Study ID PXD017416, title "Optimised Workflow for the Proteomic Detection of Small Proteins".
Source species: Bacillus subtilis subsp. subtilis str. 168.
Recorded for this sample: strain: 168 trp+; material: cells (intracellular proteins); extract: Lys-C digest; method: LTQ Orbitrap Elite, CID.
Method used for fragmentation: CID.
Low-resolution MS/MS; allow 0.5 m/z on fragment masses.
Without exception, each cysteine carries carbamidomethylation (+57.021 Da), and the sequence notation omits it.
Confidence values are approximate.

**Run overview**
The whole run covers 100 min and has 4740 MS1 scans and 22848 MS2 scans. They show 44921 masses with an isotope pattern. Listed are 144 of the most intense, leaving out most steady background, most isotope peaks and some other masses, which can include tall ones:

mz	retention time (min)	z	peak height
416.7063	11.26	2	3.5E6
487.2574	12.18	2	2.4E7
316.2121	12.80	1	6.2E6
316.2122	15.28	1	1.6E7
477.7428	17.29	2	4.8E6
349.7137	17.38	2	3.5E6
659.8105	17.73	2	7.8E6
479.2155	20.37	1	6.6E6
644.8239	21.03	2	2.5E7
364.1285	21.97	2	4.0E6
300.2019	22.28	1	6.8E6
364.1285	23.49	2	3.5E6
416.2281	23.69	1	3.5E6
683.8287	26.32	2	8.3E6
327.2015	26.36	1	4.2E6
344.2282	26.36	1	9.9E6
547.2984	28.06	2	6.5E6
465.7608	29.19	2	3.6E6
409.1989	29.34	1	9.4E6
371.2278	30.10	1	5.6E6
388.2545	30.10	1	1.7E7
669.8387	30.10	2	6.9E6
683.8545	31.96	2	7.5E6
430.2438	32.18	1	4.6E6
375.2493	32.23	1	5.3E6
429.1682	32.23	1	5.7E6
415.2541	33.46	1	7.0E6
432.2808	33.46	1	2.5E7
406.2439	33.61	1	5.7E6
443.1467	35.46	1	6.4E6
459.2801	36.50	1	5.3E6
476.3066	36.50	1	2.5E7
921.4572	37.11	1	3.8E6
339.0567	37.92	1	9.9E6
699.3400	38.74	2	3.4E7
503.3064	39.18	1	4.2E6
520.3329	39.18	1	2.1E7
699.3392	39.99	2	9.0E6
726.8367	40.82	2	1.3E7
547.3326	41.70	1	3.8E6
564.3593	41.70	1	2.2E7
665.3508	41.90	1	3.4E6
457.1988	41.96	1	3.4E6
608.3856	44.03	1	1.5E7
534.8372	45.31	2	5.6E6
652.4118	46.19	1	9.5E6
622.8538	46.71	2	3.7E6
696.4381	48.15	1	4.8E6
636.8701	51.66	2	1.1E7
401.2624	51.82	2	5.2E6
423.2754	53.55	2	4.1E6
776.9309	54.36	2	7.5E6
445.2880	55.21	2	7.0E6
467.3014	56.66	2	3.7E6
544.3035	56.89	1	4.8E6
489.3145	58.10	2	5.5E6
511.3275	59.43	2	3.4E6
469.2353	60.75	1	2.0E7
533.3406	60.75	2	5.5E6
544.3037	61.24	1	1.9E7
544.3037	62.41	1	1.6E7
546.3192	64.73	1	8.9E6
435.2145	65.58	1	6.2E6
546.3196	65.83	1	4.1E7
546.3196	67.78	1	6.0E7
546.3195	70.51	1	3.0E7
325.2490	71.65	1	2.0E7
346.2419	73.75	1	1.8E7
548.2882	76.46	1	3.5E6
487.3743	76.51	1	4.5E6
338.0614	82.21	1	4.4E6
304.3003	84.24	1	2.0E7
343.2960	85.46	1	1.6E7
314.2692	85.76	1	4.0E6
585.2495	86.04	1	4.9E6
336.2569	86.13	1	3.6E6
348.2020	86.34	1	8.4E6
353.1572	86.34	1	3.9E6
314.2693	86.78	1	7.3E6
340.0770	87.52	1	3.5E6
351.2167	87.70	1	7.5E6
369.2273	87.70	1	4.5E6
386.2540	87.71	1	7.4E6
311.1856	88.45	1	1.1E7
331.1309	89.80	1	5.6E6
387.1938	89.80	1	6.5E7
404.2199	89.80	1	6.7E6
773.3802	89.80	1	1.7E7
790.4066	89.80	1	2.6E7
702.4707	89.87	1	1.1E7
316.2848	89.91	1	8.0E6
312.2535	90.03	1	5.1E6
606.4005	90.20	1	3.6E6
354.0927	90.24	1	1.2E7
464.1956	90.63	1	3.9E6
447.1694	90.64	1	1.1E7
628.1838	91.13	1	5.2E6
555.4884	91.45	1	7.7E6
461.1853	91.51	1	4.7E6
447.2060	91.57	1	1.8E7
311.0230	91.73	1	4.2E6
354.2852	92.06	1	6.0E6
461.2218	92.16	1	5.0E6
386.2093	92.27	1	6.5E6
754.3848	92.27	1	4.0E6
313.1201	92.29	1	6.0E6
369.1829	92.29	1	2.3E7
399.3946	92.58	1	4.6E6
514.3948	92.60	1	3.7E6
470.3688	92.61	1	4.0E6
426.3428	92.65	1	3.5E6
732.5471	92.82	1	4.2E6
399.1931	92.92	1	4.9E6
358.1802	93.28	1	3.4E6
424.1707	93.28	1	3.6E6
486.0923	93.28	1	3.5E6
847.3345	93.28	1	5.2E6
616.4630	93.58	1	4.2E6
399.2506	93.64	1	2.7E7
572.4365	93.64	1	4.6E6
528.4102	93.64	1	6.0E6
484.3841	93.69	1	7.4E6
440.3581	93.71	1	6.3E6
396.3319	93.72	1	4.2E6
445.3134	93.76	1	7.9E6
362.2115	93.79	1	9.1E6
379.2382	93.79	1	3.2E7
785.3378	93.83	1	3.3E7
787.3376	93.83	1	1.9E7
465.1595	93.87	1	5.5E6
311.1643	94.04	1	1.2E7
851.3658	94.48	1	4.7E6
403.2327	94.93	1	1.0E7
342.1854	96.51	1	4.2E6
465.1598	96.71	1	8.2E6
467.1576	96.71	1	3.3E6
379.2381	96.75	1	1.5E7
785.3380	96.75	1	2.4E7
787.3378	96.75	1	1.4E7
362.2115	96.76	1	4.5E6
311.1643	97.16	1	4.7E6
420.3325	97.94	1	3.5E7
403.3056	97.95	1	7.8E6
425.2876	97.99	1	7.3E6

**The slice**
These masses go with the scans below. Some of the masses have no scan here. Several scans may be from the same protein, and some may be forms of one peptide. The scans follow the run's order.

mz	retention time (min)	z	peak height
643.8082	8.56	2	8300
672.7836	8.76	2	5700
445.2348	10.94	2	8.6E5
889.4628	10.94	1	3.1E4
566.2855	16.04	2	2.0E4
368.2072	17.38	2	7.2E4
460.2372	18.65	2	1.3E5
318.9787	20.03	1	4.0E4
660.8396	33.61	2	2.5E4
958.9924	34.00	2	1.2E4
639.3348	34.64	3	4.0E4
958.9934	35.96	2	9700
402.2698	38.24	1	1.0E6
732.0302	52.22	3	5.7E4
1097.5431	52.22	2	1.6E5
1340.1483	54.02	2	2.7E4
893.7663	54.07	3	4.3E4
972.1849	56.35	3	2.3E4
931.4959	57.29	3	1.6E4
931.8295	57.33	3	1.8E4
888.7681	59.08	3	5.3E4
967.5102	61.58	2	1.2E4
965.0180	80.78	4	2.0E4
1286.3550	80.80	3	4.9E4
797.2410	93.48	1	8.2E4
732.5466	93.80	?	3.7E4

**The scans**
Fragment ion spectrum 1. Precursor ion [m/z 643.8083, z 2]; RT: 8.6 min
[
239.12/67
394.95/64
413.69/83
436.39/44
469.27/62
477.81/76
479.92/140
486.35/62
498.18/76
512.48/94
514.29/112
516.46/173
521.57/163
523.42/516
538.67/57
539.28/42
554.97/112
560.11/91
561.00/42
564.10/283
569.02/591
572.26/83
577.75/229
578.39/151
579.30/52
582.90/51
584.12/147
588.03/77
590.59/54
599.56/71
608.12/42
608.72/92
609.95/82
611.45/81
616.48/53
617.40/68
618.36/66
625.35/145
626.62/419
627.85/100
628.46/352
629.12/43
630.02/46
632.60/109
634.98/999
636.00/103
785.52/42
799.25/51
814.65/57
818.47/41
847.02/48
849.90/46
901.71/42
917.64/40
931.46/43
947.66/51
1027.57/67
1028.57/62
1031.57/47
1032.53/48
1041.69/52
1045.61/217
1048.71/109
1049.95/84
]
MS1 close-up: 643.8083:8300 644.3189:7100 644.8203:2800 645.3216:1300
Fragment annotation: 818.47 y7 | 1048.71 y9 +TE | 239.12 b2 +TH | 469.27 b4 +TE | 625.35 b5 +R | 413.69 b7^2 +NS | 577.75 b10^2 +QSI | 1031.57 y9-NH3 | 569.02 b10-H2O^2 | 634.98 prec-H2O^2
Peptide candidates:
1) THTERNSQSIN (confidence 99%)
From: Nitrite extrusion protein (narK, P46907)

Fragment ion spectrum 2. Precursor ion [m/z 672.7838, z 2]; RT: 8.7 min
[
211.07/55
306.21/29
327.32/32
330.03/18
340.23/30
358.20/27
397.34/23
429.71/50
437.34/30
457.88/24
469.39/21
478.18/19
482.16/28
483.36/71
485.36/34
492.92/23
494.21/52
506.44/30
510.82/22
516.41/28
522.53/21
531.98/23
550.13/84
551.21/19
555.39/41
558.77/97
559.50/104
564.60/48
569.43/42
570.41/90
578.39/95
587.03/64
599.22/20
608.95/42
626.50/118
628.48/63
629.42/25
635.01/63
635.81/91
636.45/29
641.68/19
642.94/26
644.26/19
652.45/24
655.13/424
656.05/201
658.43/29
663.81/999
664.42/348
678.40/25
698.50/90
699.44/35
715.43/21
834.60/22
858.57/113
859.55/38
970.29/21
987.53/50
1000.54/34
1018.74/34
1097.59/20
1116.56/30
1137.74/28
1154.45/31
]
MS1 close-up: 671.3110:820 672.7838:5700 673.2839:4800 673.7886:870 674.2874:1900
Fragment annotation: 327.32 y3 +HNG | 483.36 y4 +R | 570.41 y5 +S | 698.50 y7 +GA | 858.57 y8 +C | 987.53 y9 +E | 1116.56 y10 +E | 558.77 y10^2 | 358.20 b3 +EVE | 578.39 b10^2 | 550.13 y10-H2O^2 | 340.23 b3-H2O | 469.39 b4-H2O | 1000.54 b9-H2O | 626.50 b11-H2O^2 | 663.81 prec-H2O^2 | 699.44 y7 13C | 859.55 y8 13C
Peptide candidates:
1) EVEECGASRHNG (confidence 99%)
From: Aminopyrimidine aminohydrolase (tenA, P25052)

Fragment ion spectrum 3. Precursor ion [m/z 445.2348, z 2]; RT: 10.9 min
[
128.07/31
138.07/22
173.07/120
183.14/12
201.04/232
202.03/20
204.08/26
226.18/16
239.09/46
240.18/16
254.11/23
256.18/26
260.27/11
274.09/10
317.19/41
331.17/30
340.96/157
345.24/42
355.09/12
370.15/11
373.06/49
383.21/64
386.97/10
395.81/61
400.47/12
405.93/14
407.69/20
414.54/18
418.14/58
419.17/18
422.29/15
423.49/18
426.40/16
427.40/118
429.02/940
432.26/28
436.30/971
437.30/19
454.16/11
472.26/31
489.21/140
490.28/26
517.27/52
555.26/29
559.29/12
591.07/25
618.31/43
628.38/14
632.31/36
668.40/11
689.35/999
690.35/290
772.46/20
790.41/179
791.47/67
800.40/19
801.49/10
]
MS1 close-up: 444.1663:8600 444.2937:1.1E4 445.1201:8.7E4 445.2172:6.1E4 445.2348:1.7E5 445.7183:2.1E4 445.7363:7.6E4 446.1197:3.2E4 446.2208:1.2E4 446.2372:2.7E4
Fragment annotation: 331.17 y3 +SPK | 418.14 y4 +S | 517.27 y5 +V | 632.31 y6 +D | 689.35 y7 +G | 790.41 y8 +T | 395.81 y8^2 | 201.04 b2 +VT | 373.06 b4 +GD | 472.26 b5 +V | 772.46 y8-H2O | 173.07 a2 | 618.31 a7 | 436.30 prec-H2O^2 | 419.17 y4 13C | 690.35 y7 13C | 791.47 y8 13C
Peptide candidates:
1) VTGDVSSPK (confidence 99%)
From: Arginine biosynthesis bifunctional protein ArgJ (argJ, P36843)

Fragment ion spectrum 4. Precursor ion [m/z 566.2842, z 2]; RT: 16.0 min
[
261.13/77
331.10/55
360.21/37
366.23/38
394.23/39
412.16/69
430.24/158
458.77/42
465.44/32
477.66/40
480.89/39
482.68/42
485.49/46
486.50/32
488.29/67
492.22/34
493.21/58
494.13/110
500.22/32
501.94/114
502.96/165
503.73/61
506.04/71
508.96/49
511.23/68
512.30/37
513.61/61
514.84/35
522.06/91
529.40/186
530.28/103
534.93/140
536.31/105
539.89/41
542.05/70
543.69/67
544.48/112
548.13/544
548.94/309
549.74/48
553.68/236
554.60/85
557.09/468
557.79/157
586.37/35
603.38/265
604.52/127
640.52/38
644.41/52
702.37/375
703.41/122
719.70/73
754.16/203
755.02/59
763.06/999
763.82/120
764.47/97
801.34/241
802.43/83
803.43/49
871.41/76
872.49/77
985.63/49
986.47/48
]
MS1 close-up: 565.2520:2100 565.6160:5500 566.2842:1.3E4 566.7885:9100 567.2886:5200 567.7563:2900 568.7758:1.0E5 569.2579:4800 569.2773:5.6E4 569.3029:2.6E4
Fragment annotation: 261.13 y2 +NK | 360.21 y3 +V | 488.29 y4 +Q | 603.38 y5 +D | 702.37 y6 +V | 801.34 y7 +V | 331.10 b4 | 430.24 b5 +V | 529.40 b6 +V | 644.41 b7 +D | 871.41 b9 +QV | 985.63 b10 +N | 586.37 y5-NH3 | 412.16 b5-H2O | 511.23 b6-H2O | 557.09 prec-H2O^2 | 604.52 y5 13C | 703.41 y6 13C | 802.43 y7 13C
Peptide candidates:
1) GSGEVVDQVNK (confidence 99%)
From: L-cystine-binding protein TcyA (tcyA, P42199)

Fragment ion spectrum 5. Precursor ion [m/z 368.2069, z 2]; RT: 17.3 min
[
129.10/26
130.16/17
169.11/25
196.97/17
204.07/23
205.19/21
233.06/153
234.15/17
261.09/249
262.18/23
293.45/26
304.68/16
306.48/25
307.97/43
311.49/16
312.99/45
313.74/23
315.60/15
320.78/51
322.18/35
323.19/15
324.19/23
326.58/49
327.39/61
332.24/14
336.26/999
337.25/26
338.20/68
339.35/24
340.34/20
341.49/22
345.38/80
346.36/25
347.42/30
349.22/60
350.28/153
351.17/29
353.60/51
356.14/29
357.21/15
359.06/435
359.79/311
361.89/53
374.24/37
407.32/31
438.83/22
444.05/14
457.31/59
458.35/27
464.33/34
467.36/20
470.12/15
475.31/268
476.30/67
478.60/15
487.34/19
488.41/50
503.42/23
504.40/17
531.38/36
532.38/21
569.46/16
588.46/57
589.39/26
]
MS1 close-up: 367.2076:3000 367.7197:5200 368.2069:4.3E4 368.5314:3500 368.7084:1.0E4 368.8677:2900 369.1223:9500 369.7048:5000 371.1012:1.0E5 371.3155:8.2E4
Fragment annotation: 204.07 y2 +GK | 374.24 y4 +IG | 588.46 y6 +LT | 129.10 y1-H2O | 233.06 a2 | 261.09 b2 or y3 | 475.31 y5 or b4 | 359.06 prec-H2O^2
Peptide candidates:
1) M[Oxidation]LTIGGK (confidence 99%)
From: Thiazole synthase (thiG, O31618)

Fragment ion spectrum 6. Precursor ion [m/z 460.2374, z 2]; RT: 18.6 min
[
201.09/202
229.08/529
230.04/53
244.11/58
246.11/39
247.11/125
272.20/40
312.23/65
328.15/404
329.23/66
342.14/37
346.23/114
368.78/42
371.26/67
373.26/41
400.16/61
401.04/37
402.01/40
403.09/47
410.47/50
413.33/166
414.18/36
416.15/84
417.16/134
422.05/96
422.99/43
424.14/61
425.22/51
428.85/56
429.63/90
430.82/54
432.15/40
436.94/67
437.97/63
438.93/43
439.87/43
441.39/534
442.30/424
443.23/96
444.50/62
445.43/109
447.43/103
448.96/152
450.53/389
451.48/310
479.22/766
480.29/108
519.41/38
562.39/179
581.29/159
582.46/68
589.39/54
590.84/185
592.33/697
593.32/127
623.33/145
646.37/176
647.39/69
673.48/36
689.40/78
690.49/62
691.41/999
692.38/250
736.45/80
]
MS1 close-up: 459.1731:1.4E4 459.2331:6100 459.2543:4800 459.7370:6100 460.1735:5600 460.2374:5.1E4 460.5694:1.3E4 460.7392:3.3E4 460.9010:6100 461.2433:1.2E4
Fragment annotation: 479.22 y4 | 592.33 y5 +I | 691.41 y6 +V | 346.23 y6^2 | 229.08 b2 +VE | 328.15 b3 +V | 441.39 b4 +I | 201.09 a2 | 413.33 a4 | 593.32 y5 13C | 692.38 y6 13C
Peptide candidates:
1) VEVIGCSR (confidence 99%)
From: Thiazole synthase (thiG, O31618)

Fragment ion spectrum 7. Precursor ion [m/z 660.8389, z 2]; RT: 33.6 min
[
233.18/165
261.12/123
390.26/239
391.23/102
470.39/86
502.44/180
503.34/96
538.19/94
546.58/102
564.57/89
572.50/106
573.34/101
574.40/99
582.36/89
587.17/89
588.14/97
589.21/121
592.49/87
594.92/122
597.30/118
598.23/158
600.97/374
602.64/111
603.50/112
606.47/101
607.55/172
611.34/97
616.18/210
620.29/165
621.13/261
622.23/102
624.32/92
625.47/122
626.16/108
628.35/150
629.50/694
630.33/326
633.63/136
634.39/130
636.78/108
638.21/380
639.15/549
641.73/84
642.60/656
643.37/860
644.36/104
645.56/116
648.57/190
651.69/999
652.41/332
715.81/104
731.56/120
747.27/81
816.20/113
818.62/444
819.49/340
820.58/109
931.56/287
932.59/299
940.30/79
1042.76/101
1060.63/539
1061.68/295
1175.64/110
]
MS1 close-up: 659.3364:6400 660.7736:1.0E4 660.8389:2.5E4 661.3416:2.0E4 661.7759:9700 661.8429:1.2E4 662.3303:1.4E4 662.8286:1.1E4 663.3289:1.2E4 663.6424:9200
Fragment annotation: 731.56 y6 | 818.62 y7 +S | 931.56 y8 +L | 1060.63 y9 +Q[Deamidated] | 261.12 b2 +M[Oxidation]I | 390.26 b3 +Q[Deamidated] | 470.39 y4-NH3 | 233.18 a2 | 651.69 prec-H2O^2 | 1061.68 y9 13C
Peptide candidates:
1) M[Oxidation]IQ[Deamidated]LSEDQIVK (confidence 98%)
From: Arginine biosynthesis bifunctional protein ArgJ (argJ, P36843)

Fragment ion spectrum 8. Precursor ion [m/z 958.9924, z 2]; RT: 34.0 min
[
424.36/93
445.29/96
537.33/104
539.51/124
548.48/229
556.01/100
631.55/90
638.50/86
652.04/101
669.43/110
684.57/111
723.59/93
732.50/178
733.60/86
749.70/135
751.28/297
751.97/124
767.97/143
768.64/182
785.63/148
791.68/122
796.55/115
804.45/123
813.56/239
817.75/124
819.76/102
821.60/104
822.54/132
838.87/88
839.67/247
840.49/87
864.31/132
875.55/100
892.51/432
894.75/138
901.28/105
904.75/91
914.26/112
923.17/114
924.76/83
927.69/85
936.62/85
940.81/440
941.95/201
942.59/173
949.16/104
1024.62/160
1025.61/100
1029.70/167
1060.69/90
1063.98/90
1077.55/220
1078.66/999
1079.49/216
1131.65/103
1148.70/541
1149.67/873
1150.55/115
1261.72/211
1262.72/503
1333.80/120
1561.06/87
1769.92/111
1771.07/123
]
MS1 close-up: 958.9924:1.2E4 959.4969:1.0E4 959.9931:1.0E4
Fragment annotation: 445.29 y4 | 631.55 y6 +GE | 732.50 y7 +T | 892.51 y8 +C | 1078.66 y10 +N[Deamidated]A | 1149.67 y11 +A | 1262.72 y12 +I | 1333.80 y13 +A | 767.97 y15^2 +NS | 817.75 y16^2 +V | 768.64 b8 | 839.67 b9 +A | 875.55 y8-NH3 | 1131.65 y11-H2O | 638.50 b7-NH3 | 821.60 b9-H2O | 822.54 b9-NH3 | 936.62 b10-H2O | 733.60 y7 13C | 840.49 b9 13C | 1079.49 y10 13C | 1150.55 y11 13C
Peptide candidates:
1) AVIVNSAIAN[Deamidated]ACTGEQGLK (confidence 90%)
From: Arginine biosynthesis bifunctional protein ArgJ (argJ, P36843)

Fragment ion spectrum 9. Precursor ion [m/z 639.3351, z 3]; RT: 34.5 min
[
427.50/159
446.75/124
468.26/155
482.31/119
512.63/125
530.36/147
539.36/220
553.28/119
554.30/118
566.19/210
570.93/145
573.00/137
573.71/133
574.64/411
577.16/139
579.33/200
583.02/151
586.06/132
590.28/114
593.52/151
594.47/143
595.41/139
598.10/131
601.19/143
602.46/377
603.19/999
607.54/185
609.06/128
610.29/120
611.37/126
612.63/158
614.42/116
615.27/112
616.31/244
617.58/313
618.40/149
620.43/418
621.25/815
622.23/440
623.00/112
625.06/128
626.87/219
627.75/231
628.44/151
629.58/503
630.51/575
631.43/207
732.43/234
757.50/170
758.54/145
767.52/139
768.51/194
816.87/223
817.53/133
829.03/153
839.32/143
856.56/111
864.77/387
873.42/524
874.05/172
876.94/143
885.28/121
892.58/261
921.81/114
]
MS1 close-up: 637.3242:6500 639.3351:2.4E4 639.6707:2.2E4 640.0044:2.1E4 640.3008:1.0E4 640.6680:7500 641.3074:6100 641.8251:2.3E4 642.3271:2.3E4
Relative to scan 8, the neutral mass is about 0.99 Da lighter. Recurring here: scan 8's b8, y7, y8 and y15^2.
Fragment annotation: 732.43 y7 | 892.58 y8 +C | 482.31 y9^2 +A | 539.36 y10^2 +N | 767.52 y15^2 | 873.42 y17^2 +IV | 768.51 b8 | 829.03 b17^2 | 614.42 y6-NH3 | 574.64 y11^2 or y5
Peptide candidates:
1) AVIVNSAIANACTGEQGLK (confidence 99%)
From: Arginine biosynthesis bifunctional protein ArgJ (argJ, P36843)

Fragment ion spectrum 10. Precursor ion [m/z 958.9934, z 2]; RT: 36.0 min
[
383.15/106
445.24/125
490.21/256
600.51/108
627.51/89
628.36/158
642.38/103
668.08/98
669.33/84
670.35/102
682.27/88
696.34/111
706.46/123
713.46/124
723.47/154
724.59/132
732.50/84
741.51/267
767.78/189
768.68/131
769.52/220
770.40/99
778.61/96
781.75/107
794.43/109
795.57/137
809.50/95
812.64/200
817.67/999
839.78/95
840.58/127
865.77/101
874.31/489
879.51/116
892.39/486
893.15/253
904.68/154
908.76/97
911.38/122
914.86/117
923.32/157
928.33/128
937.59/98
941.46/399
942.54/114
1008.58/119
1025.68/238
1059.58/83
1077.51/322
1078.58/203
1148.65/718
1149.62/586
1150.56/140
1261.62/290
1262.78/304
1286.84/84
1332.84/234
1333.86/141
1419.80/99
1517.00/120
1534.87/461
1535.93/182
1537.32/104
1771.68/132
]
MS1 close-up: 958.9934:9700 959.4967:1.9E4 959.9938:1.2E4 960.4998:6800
The same precursor as scan 8, but 2 min later. A modification may sit on another residue here, which would move the fragments between the two sites. The peaks in common include scan 8's y4, y7, y8 and y16^2.
Fragment annotation: 445.24 y4 | 732.50 y7 +TGE | 892.39 y8 +C | 1077.51 y10 +NA | 1148.65 y11 +A | 1261.62 y12 +I | 1332.84 y13 +A | 1419.80 y14 +S | 1534.87 y15 +N[Deamidated] | 817.67 y16^2 +V | 874.31 y17^2 +I | 383.15 b4 | 769.52 b8 | 840.58 b9 +A | 1025.68 b11 +NA | 1286.84 b13 +CT | 1059.58 y10-H2O | 937.59 b10-NH3 | 1008.58 b11-NH3 | 628.36 a7 | 741.51 a8 | 770.40 b8 13C | 1078.58 y10 13C | 1149.62 y11 13C | 1333.86 y13 13C | 1535.93 y15 13C
Peptide candidates:
1) AVIVN[Deamidated]SAIANACTGEQGLK (confidence 98%)
From: Arginine biosynthesis bifunctional protein ArgJ (argJ, P36843)

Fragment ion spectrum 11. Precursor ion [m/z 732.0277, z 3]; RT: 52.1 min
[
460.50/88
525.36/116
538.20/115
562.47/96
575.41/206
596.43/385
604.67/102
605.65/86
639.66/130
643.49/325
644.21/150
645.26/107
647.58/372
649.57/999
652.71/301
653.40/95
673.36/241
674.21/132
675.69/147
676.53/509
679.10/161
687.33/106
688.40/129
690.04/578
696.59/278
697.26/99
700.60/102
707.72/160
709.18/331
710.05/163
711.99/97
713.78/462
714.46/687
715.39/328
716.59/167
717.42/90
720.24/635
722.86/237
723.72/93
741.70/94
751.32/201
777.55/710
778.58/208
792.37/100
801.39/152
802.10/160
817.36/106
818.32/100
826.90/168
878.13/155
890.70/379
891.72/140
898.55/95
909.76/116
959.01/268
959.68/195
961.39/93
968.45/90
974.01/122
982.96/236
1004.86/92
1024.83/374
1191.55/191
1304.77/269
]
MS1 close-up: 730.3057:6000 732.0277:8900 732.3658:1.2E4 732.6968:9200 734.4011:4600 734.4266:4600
Fragment annotation: 460.50 y4 | 575.41 y5 +D | 676.53 y6 +T | 777.55 y7 +T | 890.70 y8 +L | 538.20 y10^2 +AI | 898.55 y17^2 | 1191.55 b12 | 596.43 b12^2 | 1304.77 b13 +I | 652.71 b13^2 | 1024.83 b20^2 | 525.36 b6-H2O | 700.60 b14-H2O^2 | 959.01 b19-H2O^2 | 778.58 y7 13C | 891.72 y8 13C
Peptide candidates:
1) ETPAGSGDFEEAILTTDTVIK (confidence 99%)
From: Arginine biosynthesis bifunctional protein ArgJ (argJ, P36843)

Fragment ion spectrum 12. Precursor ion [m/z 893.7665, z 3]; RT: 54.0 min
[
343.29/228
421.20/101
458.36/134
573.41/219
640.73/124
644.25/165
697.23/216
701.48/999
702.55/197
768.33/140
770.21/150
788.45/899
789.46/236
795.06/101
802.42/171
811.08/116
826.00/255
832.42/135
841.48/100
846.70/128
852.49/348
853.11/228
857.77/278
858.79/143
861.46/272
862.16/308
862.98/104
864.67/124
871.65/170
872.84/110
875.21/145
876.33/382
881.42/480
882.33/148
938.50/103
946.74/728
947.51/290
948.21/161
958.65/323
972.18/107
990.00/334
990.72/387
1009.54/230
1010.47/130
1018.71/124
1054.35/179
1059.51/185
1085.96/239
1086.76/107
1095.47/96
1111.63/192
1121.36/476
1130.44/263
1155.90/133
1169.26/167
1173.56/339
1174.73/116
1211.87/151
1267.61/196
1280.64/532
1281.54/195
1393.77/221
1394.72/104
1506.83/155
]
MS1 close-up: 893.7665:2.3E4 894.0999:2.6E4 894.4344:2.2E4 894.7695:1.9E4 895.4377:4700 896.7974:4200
Fragment annotation: 343.29 y3 +PVK | 458.36 y4 +D | 573.41 y5 +D | 701.48 y7 +GA | 788.45 y8 +S | 958.65 y10 +AV | 1059.51 y11 +T | 1173.56 y12 +N | 871.65 y18^2 | 1130.44 y23^2 | 1211.87 y24^2 +Y | 421.20 b4 | 768.33 b7 +AM[Oxidation]E | 881.42 b8 +L | 938.50 b9 +G | 1009.54 b10 +A | 1280.64 b13 +DGV | 640.73 b13^2 | 1393.77 b14 +L | 1506.83 b15 +L | 811.08 b16^2 +N | 861.46 b17^2 +T | 946.74 b19^2 +AV | 990.00 b20^2 +S | 1018.71 b21^2 +G | 1054.35 b22^2 +A | 1111.63 b23^2 +D | 1169.26 b24^2 +D | 1121.36 y23-H2O^2 | 852.49 b17-H2O^2 | 644.25 y13^2 or y6 | 702.55 y7 13C | 789.46 y8 13C | 882.33 b8 13C | 1010.47 b10 13C | 1174.73 y12 13C | 1281.54 b13 13C | 1394.72 b14 13C
Peptide candidates:
1) DAAYAM[Oxidation]ELGADGVLLNTAVSGADDPVK (confidence 99%)
From: Thiazole synthase (thiG, O31618)

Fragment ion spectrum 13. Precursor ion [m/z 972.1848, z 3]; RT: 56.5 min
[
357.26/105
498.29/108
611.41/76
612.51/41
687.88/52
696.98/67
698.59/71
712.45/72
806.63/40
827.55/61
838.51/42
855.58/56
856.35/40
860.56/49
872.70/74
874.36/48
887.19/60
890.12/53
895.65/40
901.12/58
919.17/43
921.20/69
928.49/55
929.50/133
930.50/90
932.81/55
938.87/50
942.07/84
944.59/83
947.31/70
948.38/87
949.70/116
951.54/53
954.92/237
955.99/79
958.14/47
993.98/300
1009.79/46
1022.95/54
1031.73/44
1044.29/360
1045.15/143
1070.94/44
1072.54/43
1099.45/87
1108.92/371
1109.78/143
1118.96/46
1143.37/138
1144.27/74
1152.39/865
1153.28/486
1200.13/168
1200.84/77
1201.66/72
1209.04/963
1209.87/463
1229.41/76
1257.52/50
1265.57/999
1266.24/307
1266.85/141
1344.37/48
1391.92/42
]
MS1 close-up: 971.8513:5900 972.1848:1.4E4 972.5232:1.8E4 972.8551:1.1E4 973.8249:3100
Fragment annotation: 357.26 y3 +PIK | 860.56 y16^2 | 993.98 y19^2 +PAV | 1044.29 y20^2 +T | 1108.92 y21^2 +E | 1152.39 y22^2 +S | 1265.57 y24^2 +II | 498.29 b5 | 611.41 b6 +I | 698.59 b7 +S | 827.55 b8 +E | 928.49 b9 +T | 1070.94 b21^2 | 1209.04 y23^2 or b23^2
Peptide candidates:
1) DLGVIISETPAVSAAVYTQ[Deamidated]SHFQAAPIK (confidence 40%)
2) DLGVIISETPAVSAAVYTQSHFQ[Deamidated]AAPIK (confidence 25%)
3) DLGVIISETPAVSAAVYTQSHFQAAPIK as its M+1 isotope (confidence 25%)
From: Arginine biosynthesis bifunctional protein ArgJ (argJ, P36843)

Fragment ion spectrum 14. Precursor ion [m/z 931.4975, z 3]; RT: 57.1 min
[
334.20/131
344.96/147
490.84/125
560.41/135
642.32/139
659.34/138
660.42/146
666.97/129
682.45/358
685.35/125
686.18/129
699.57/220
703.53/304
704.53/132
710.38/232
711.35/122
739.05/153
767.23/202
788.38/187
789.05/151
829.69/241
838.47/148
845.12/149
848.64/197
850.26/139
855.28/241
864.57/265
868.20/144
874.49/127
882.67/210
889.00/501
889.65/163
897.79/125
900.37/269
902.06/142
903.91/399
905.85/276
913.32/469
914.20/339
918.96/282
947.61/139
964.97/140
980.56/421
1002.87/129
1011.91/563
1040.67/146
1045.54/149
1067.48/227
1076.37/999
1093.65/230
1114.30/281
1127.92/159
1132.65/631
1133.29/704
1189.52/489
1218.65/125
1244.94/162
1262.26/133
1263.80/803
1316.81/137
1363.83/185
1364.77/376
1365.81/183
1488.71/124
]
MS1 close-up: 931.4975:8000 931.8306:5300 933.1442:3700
Fragment annotation: 685.35 y6 | 1363.83 y12 | 682.45 y12^2 | 739.05 y13^2 +L | 788.38 y14^2 +V | 845.12 y15^2 +I | 918.96 y16^2 +F | 1011.91 y18^2 +EG | 1076.37 y19^2 +E | 1132.65 y20^2 +L | 1189.52 y21^2 +L | 642.32 b6 | 900.37 b8 +EE | 1316.81 b12 | 659.34 b12^2 | 1045.54 b19-H2O^2
Peptide candidates:
1) ASEQLLEEGFIVLPYTSDDVVLARK (confidence 99%)
From: Thiazole synthase (thiG, O31618)

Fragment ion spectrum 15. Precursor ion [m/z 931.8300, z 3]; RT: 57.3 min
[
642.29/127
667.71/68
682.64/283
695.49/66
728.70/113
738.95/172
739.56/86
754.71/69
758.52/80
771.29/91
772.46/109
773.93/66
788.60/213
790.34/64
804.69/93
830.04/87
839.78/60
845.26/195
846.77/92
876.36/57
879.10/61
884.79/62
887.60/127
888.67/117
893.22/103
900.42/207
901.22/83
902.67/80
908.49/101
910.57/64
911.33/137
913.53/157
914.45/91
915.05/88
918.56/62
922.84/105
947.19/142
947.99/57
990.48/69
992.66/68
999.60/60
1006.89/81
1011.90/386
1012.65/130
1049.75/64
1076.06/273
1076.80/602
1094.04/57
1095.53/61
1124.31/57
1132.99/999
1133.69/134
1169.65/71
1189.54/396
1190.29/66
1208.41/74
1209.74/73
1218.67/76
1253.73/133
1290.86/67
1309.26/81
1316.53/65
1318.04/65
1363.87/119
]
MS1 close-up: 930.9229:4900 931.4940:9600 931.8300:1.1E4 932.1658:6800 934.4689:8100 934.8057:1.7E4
Fragment annotation: 1363.87 y12 | 682.64 y12^2 | 738.95 y13^2 +L | 788.60 y14^2 +V | 918.56 y16^2 +FI | 947.19 y17^2 +G | 1011.90 y18^2 +E | 1076.06 y19^2 +E | 1132.99 y20^2 +L | 1189.54 y21^2 +L | 642.29 b6 | 771.29 b7 +E | 900.42 b8 +E | 1316.53 b12 | 845.26 y15^2 or b15^2 | 901.22 b8 13C
Peptide candidates:
1) ASEQLLEEGFIVLPYTSDDVVLARK as its M+1 isotope (confidence 90%)
From: Thiazole synthase (thiG, O31618)

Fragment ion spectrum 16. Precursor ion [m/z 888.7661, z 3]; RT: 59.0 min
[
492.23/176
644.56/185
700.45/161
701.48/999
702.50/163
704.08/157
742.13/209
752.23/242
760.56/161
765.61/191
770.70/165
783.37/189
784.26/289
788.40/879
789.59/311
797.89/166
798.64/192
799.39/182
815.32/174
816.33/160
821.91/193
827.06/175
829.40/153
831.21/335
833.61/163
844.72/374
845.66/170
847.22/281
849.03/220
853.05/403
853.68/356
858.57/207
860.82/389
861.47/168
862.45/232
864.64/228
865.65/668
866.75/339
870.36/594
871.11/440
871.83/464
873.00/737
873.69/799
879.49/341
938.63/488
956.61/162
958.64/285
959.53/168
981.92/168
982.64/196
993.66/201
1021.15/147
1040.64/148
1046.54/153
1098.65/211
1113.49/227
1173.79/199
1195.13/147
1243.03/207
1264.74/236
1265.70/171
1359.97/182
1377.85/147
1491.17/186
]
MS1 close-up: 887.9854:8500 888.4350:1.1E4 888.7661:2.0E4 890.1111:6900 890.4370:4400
Fragment annotation: 644.56 y6 | 701.48 y7 +G | 788.40 y8 +S | 958.64 y10 +AV | 1173.79 y12 +NT | 700.45 y14^2 +LL | 871.83 y18^2 | 956.61 y20^2 +LG | 1021.15 y21^2 +E | 492.23 b5 | 752.23 b7 +ME | 865.65 b8 +L | 993.66 b10 +GA | 1264.74 b13 +DGV | 1377.85 b14 +L | 853.68 b17^2 +LNT | 938.63 b19^2 +AV | 844.72 b17-H2O^2 | 702.50 y7 13C | 789.59 y8 13C | 866.75 b8 13C | 959.53 y10 13C | 1265.70 b13 13C
Peptide candidates:
1) DAAYAMELGADGVLLNTAVSGADDPVK as its M+1 isotope (confidence 90%)
From: Thiazole synthase (thiG, O31618)

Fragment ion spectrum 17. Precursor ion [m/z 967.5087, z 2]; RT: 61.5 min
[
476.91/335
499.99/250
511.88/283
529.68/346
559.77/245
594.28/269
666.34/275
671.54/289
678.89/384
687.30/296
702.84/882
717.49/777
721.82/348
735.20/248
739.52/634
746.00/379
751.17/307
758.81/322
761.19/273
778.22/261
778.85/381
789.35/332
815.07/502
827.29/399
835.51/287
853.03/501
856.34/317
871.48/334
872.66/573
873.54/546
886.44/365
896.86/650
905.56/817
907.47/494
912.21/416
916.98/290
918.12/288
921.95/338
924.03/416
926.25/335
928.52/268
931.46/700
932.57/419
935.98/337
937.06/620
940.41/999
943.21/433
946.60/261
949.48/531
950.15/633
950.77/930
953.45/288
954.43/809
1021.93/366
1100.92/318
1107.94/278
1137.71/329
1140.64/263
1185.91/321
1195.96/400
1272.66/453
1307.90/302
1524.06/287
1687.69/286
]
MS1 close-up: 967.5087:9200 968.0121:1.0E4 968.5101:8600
Fragment annotation: none
Peptide candidates: unassigned

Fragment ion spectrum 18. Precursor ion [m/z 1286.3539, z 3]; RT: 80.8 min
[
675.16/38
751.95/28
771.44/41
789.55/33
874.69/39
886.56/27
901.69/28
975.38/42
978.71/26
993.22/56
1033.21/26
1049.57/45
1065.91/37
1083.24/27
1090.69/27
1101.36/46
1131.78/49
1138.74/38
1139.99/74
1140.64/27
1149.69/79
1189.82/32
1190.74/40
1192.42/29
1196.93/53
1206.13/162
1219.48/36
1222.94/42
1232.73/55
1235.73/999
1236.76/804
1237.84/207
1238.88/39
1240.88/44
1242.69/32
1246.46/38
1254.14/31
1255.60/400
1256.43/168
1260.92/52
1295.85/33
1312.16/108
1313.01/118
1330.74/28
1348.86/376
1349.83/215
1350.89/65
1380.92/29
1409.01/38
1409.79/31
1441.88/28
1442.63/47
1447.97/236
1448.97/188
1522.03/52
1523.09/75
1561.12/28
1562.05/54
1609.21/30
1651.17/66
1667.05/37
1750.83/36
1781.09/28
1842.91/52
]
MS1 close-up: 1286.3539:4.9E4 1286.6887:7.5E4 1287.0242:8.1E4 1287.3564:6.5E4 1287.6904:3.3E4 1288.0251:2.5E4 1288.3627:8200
Fragment annotation: 874.69 y8 | 1138.74 y10 +YT | 1235.73 y11 +P | 1348.86 y12 +L | 1447.97 y13 +V | 1561.12 y14 +I | 1206.13 b22^2 | 1255.60 b23^2 +V | 1312.16 b24^2 +L | 1441.88 b26^2 +PY | 1651.17 b30^2 | 1330.74 y12-H2O | 1236.76 y11 13C | 1349.83 y12 13C | 1448.97 y13 13C
Peptide candidates:
1) SLLPDPVETLKASEQLLEEGFIVLPYTSDDVVLAR (confidence 90%)
From: Thiazole synthase (thiG, O31618)

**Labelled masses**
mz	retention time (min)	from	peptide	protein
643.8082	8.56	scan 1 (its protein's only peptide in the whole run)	THTERNSQSIN	narK (rests on one peptide)
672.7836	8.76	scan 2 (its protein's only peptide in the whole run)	EVEECGASRHNG	tenA (rests on one peptide)
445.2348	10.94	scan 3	VTGDVSSPK	argJ
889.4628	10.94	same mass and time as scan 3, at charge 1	VTGDVSSPK	argJ
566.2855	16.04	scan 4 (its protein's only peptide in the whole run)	GSGEVVDQVNK	tcyA (rests on one peptide)
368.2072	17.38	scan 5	M[Oxidation]LTIGGK	thiG
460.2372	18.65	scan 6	VEVIGCSR	thiG
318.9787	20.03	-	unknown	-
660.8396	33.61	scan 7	M[Oxidation]IQ[Deamidated]LSEDQIVK	argJ
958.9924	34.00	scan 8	AVIVNSAIAN[Deamidated]ACTGEQGLK	argJ
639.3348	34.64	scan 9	AVIVNSAIANACTGEQGLK	argJ
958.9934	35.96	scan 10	AVIVN[Deamidated]SAIANACTGEQGLK	argJ
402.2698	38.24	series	probably an ethoxylated polymer, in a series with steps of C2H4O	-
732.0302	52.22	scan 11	ETPAGSGDFEEAILTTDTVIK	argJ
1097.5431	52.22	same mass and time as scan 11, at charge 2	ETPAGSGDFEEAILTTDTVIK	argJ
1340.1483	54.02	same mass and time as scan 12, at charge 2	DAAYAM[Oxidation]ELGADGVLLNTAVSGADDPVK	thiG
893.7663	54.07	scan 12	DAAYAM[Oxidation]ELGADGVLLNTAVSGADDPVK	thiG
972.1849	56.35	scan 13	DLGVIISETPAVSAAVYTQ[Deamidated]SHFQAAPIK (uncertain)	argJ
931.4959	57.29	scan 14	ASEQLLEEGFIVLPYTSDDVVLARK	thiG
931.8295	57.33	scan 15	ASEQLLEEGFIVLPYTSDDVVLARK as its M+1 isotope	thiG
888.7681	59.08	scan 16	DAAYAMELGADGVLLNTAVSGADDPVK as its M+1 isotope	thiG
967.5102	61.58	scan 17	unknown	-
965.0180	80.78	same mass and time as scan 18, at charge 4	SLLPDPVETLKASEQLLEEGFIVLPYTSDDVVLAR	thiG
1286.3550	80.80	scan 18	SLLPDPVETLKASEQLLEEGFIVLPYTSDDVVLAR	thiG
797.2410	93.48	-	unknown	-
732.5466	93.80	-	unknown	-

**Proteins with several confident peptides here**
- Scans 3, 7, 8, 9, 10, 11 and 13: 5 peptides of Arginine biosynthesis bifunctional protein ArgJ (argJ, P36843). These scans cover residues 1-20, 37-64, 78-96 and 142-162 of its 406 residues.
- Scans 5, 6, 12, 14, 15, 16 and 18: 5 peptides of Thiazole synthase (thiG, O31618). These scans cover residues 3-9, 99-142 and 192-218 of its 256 residues.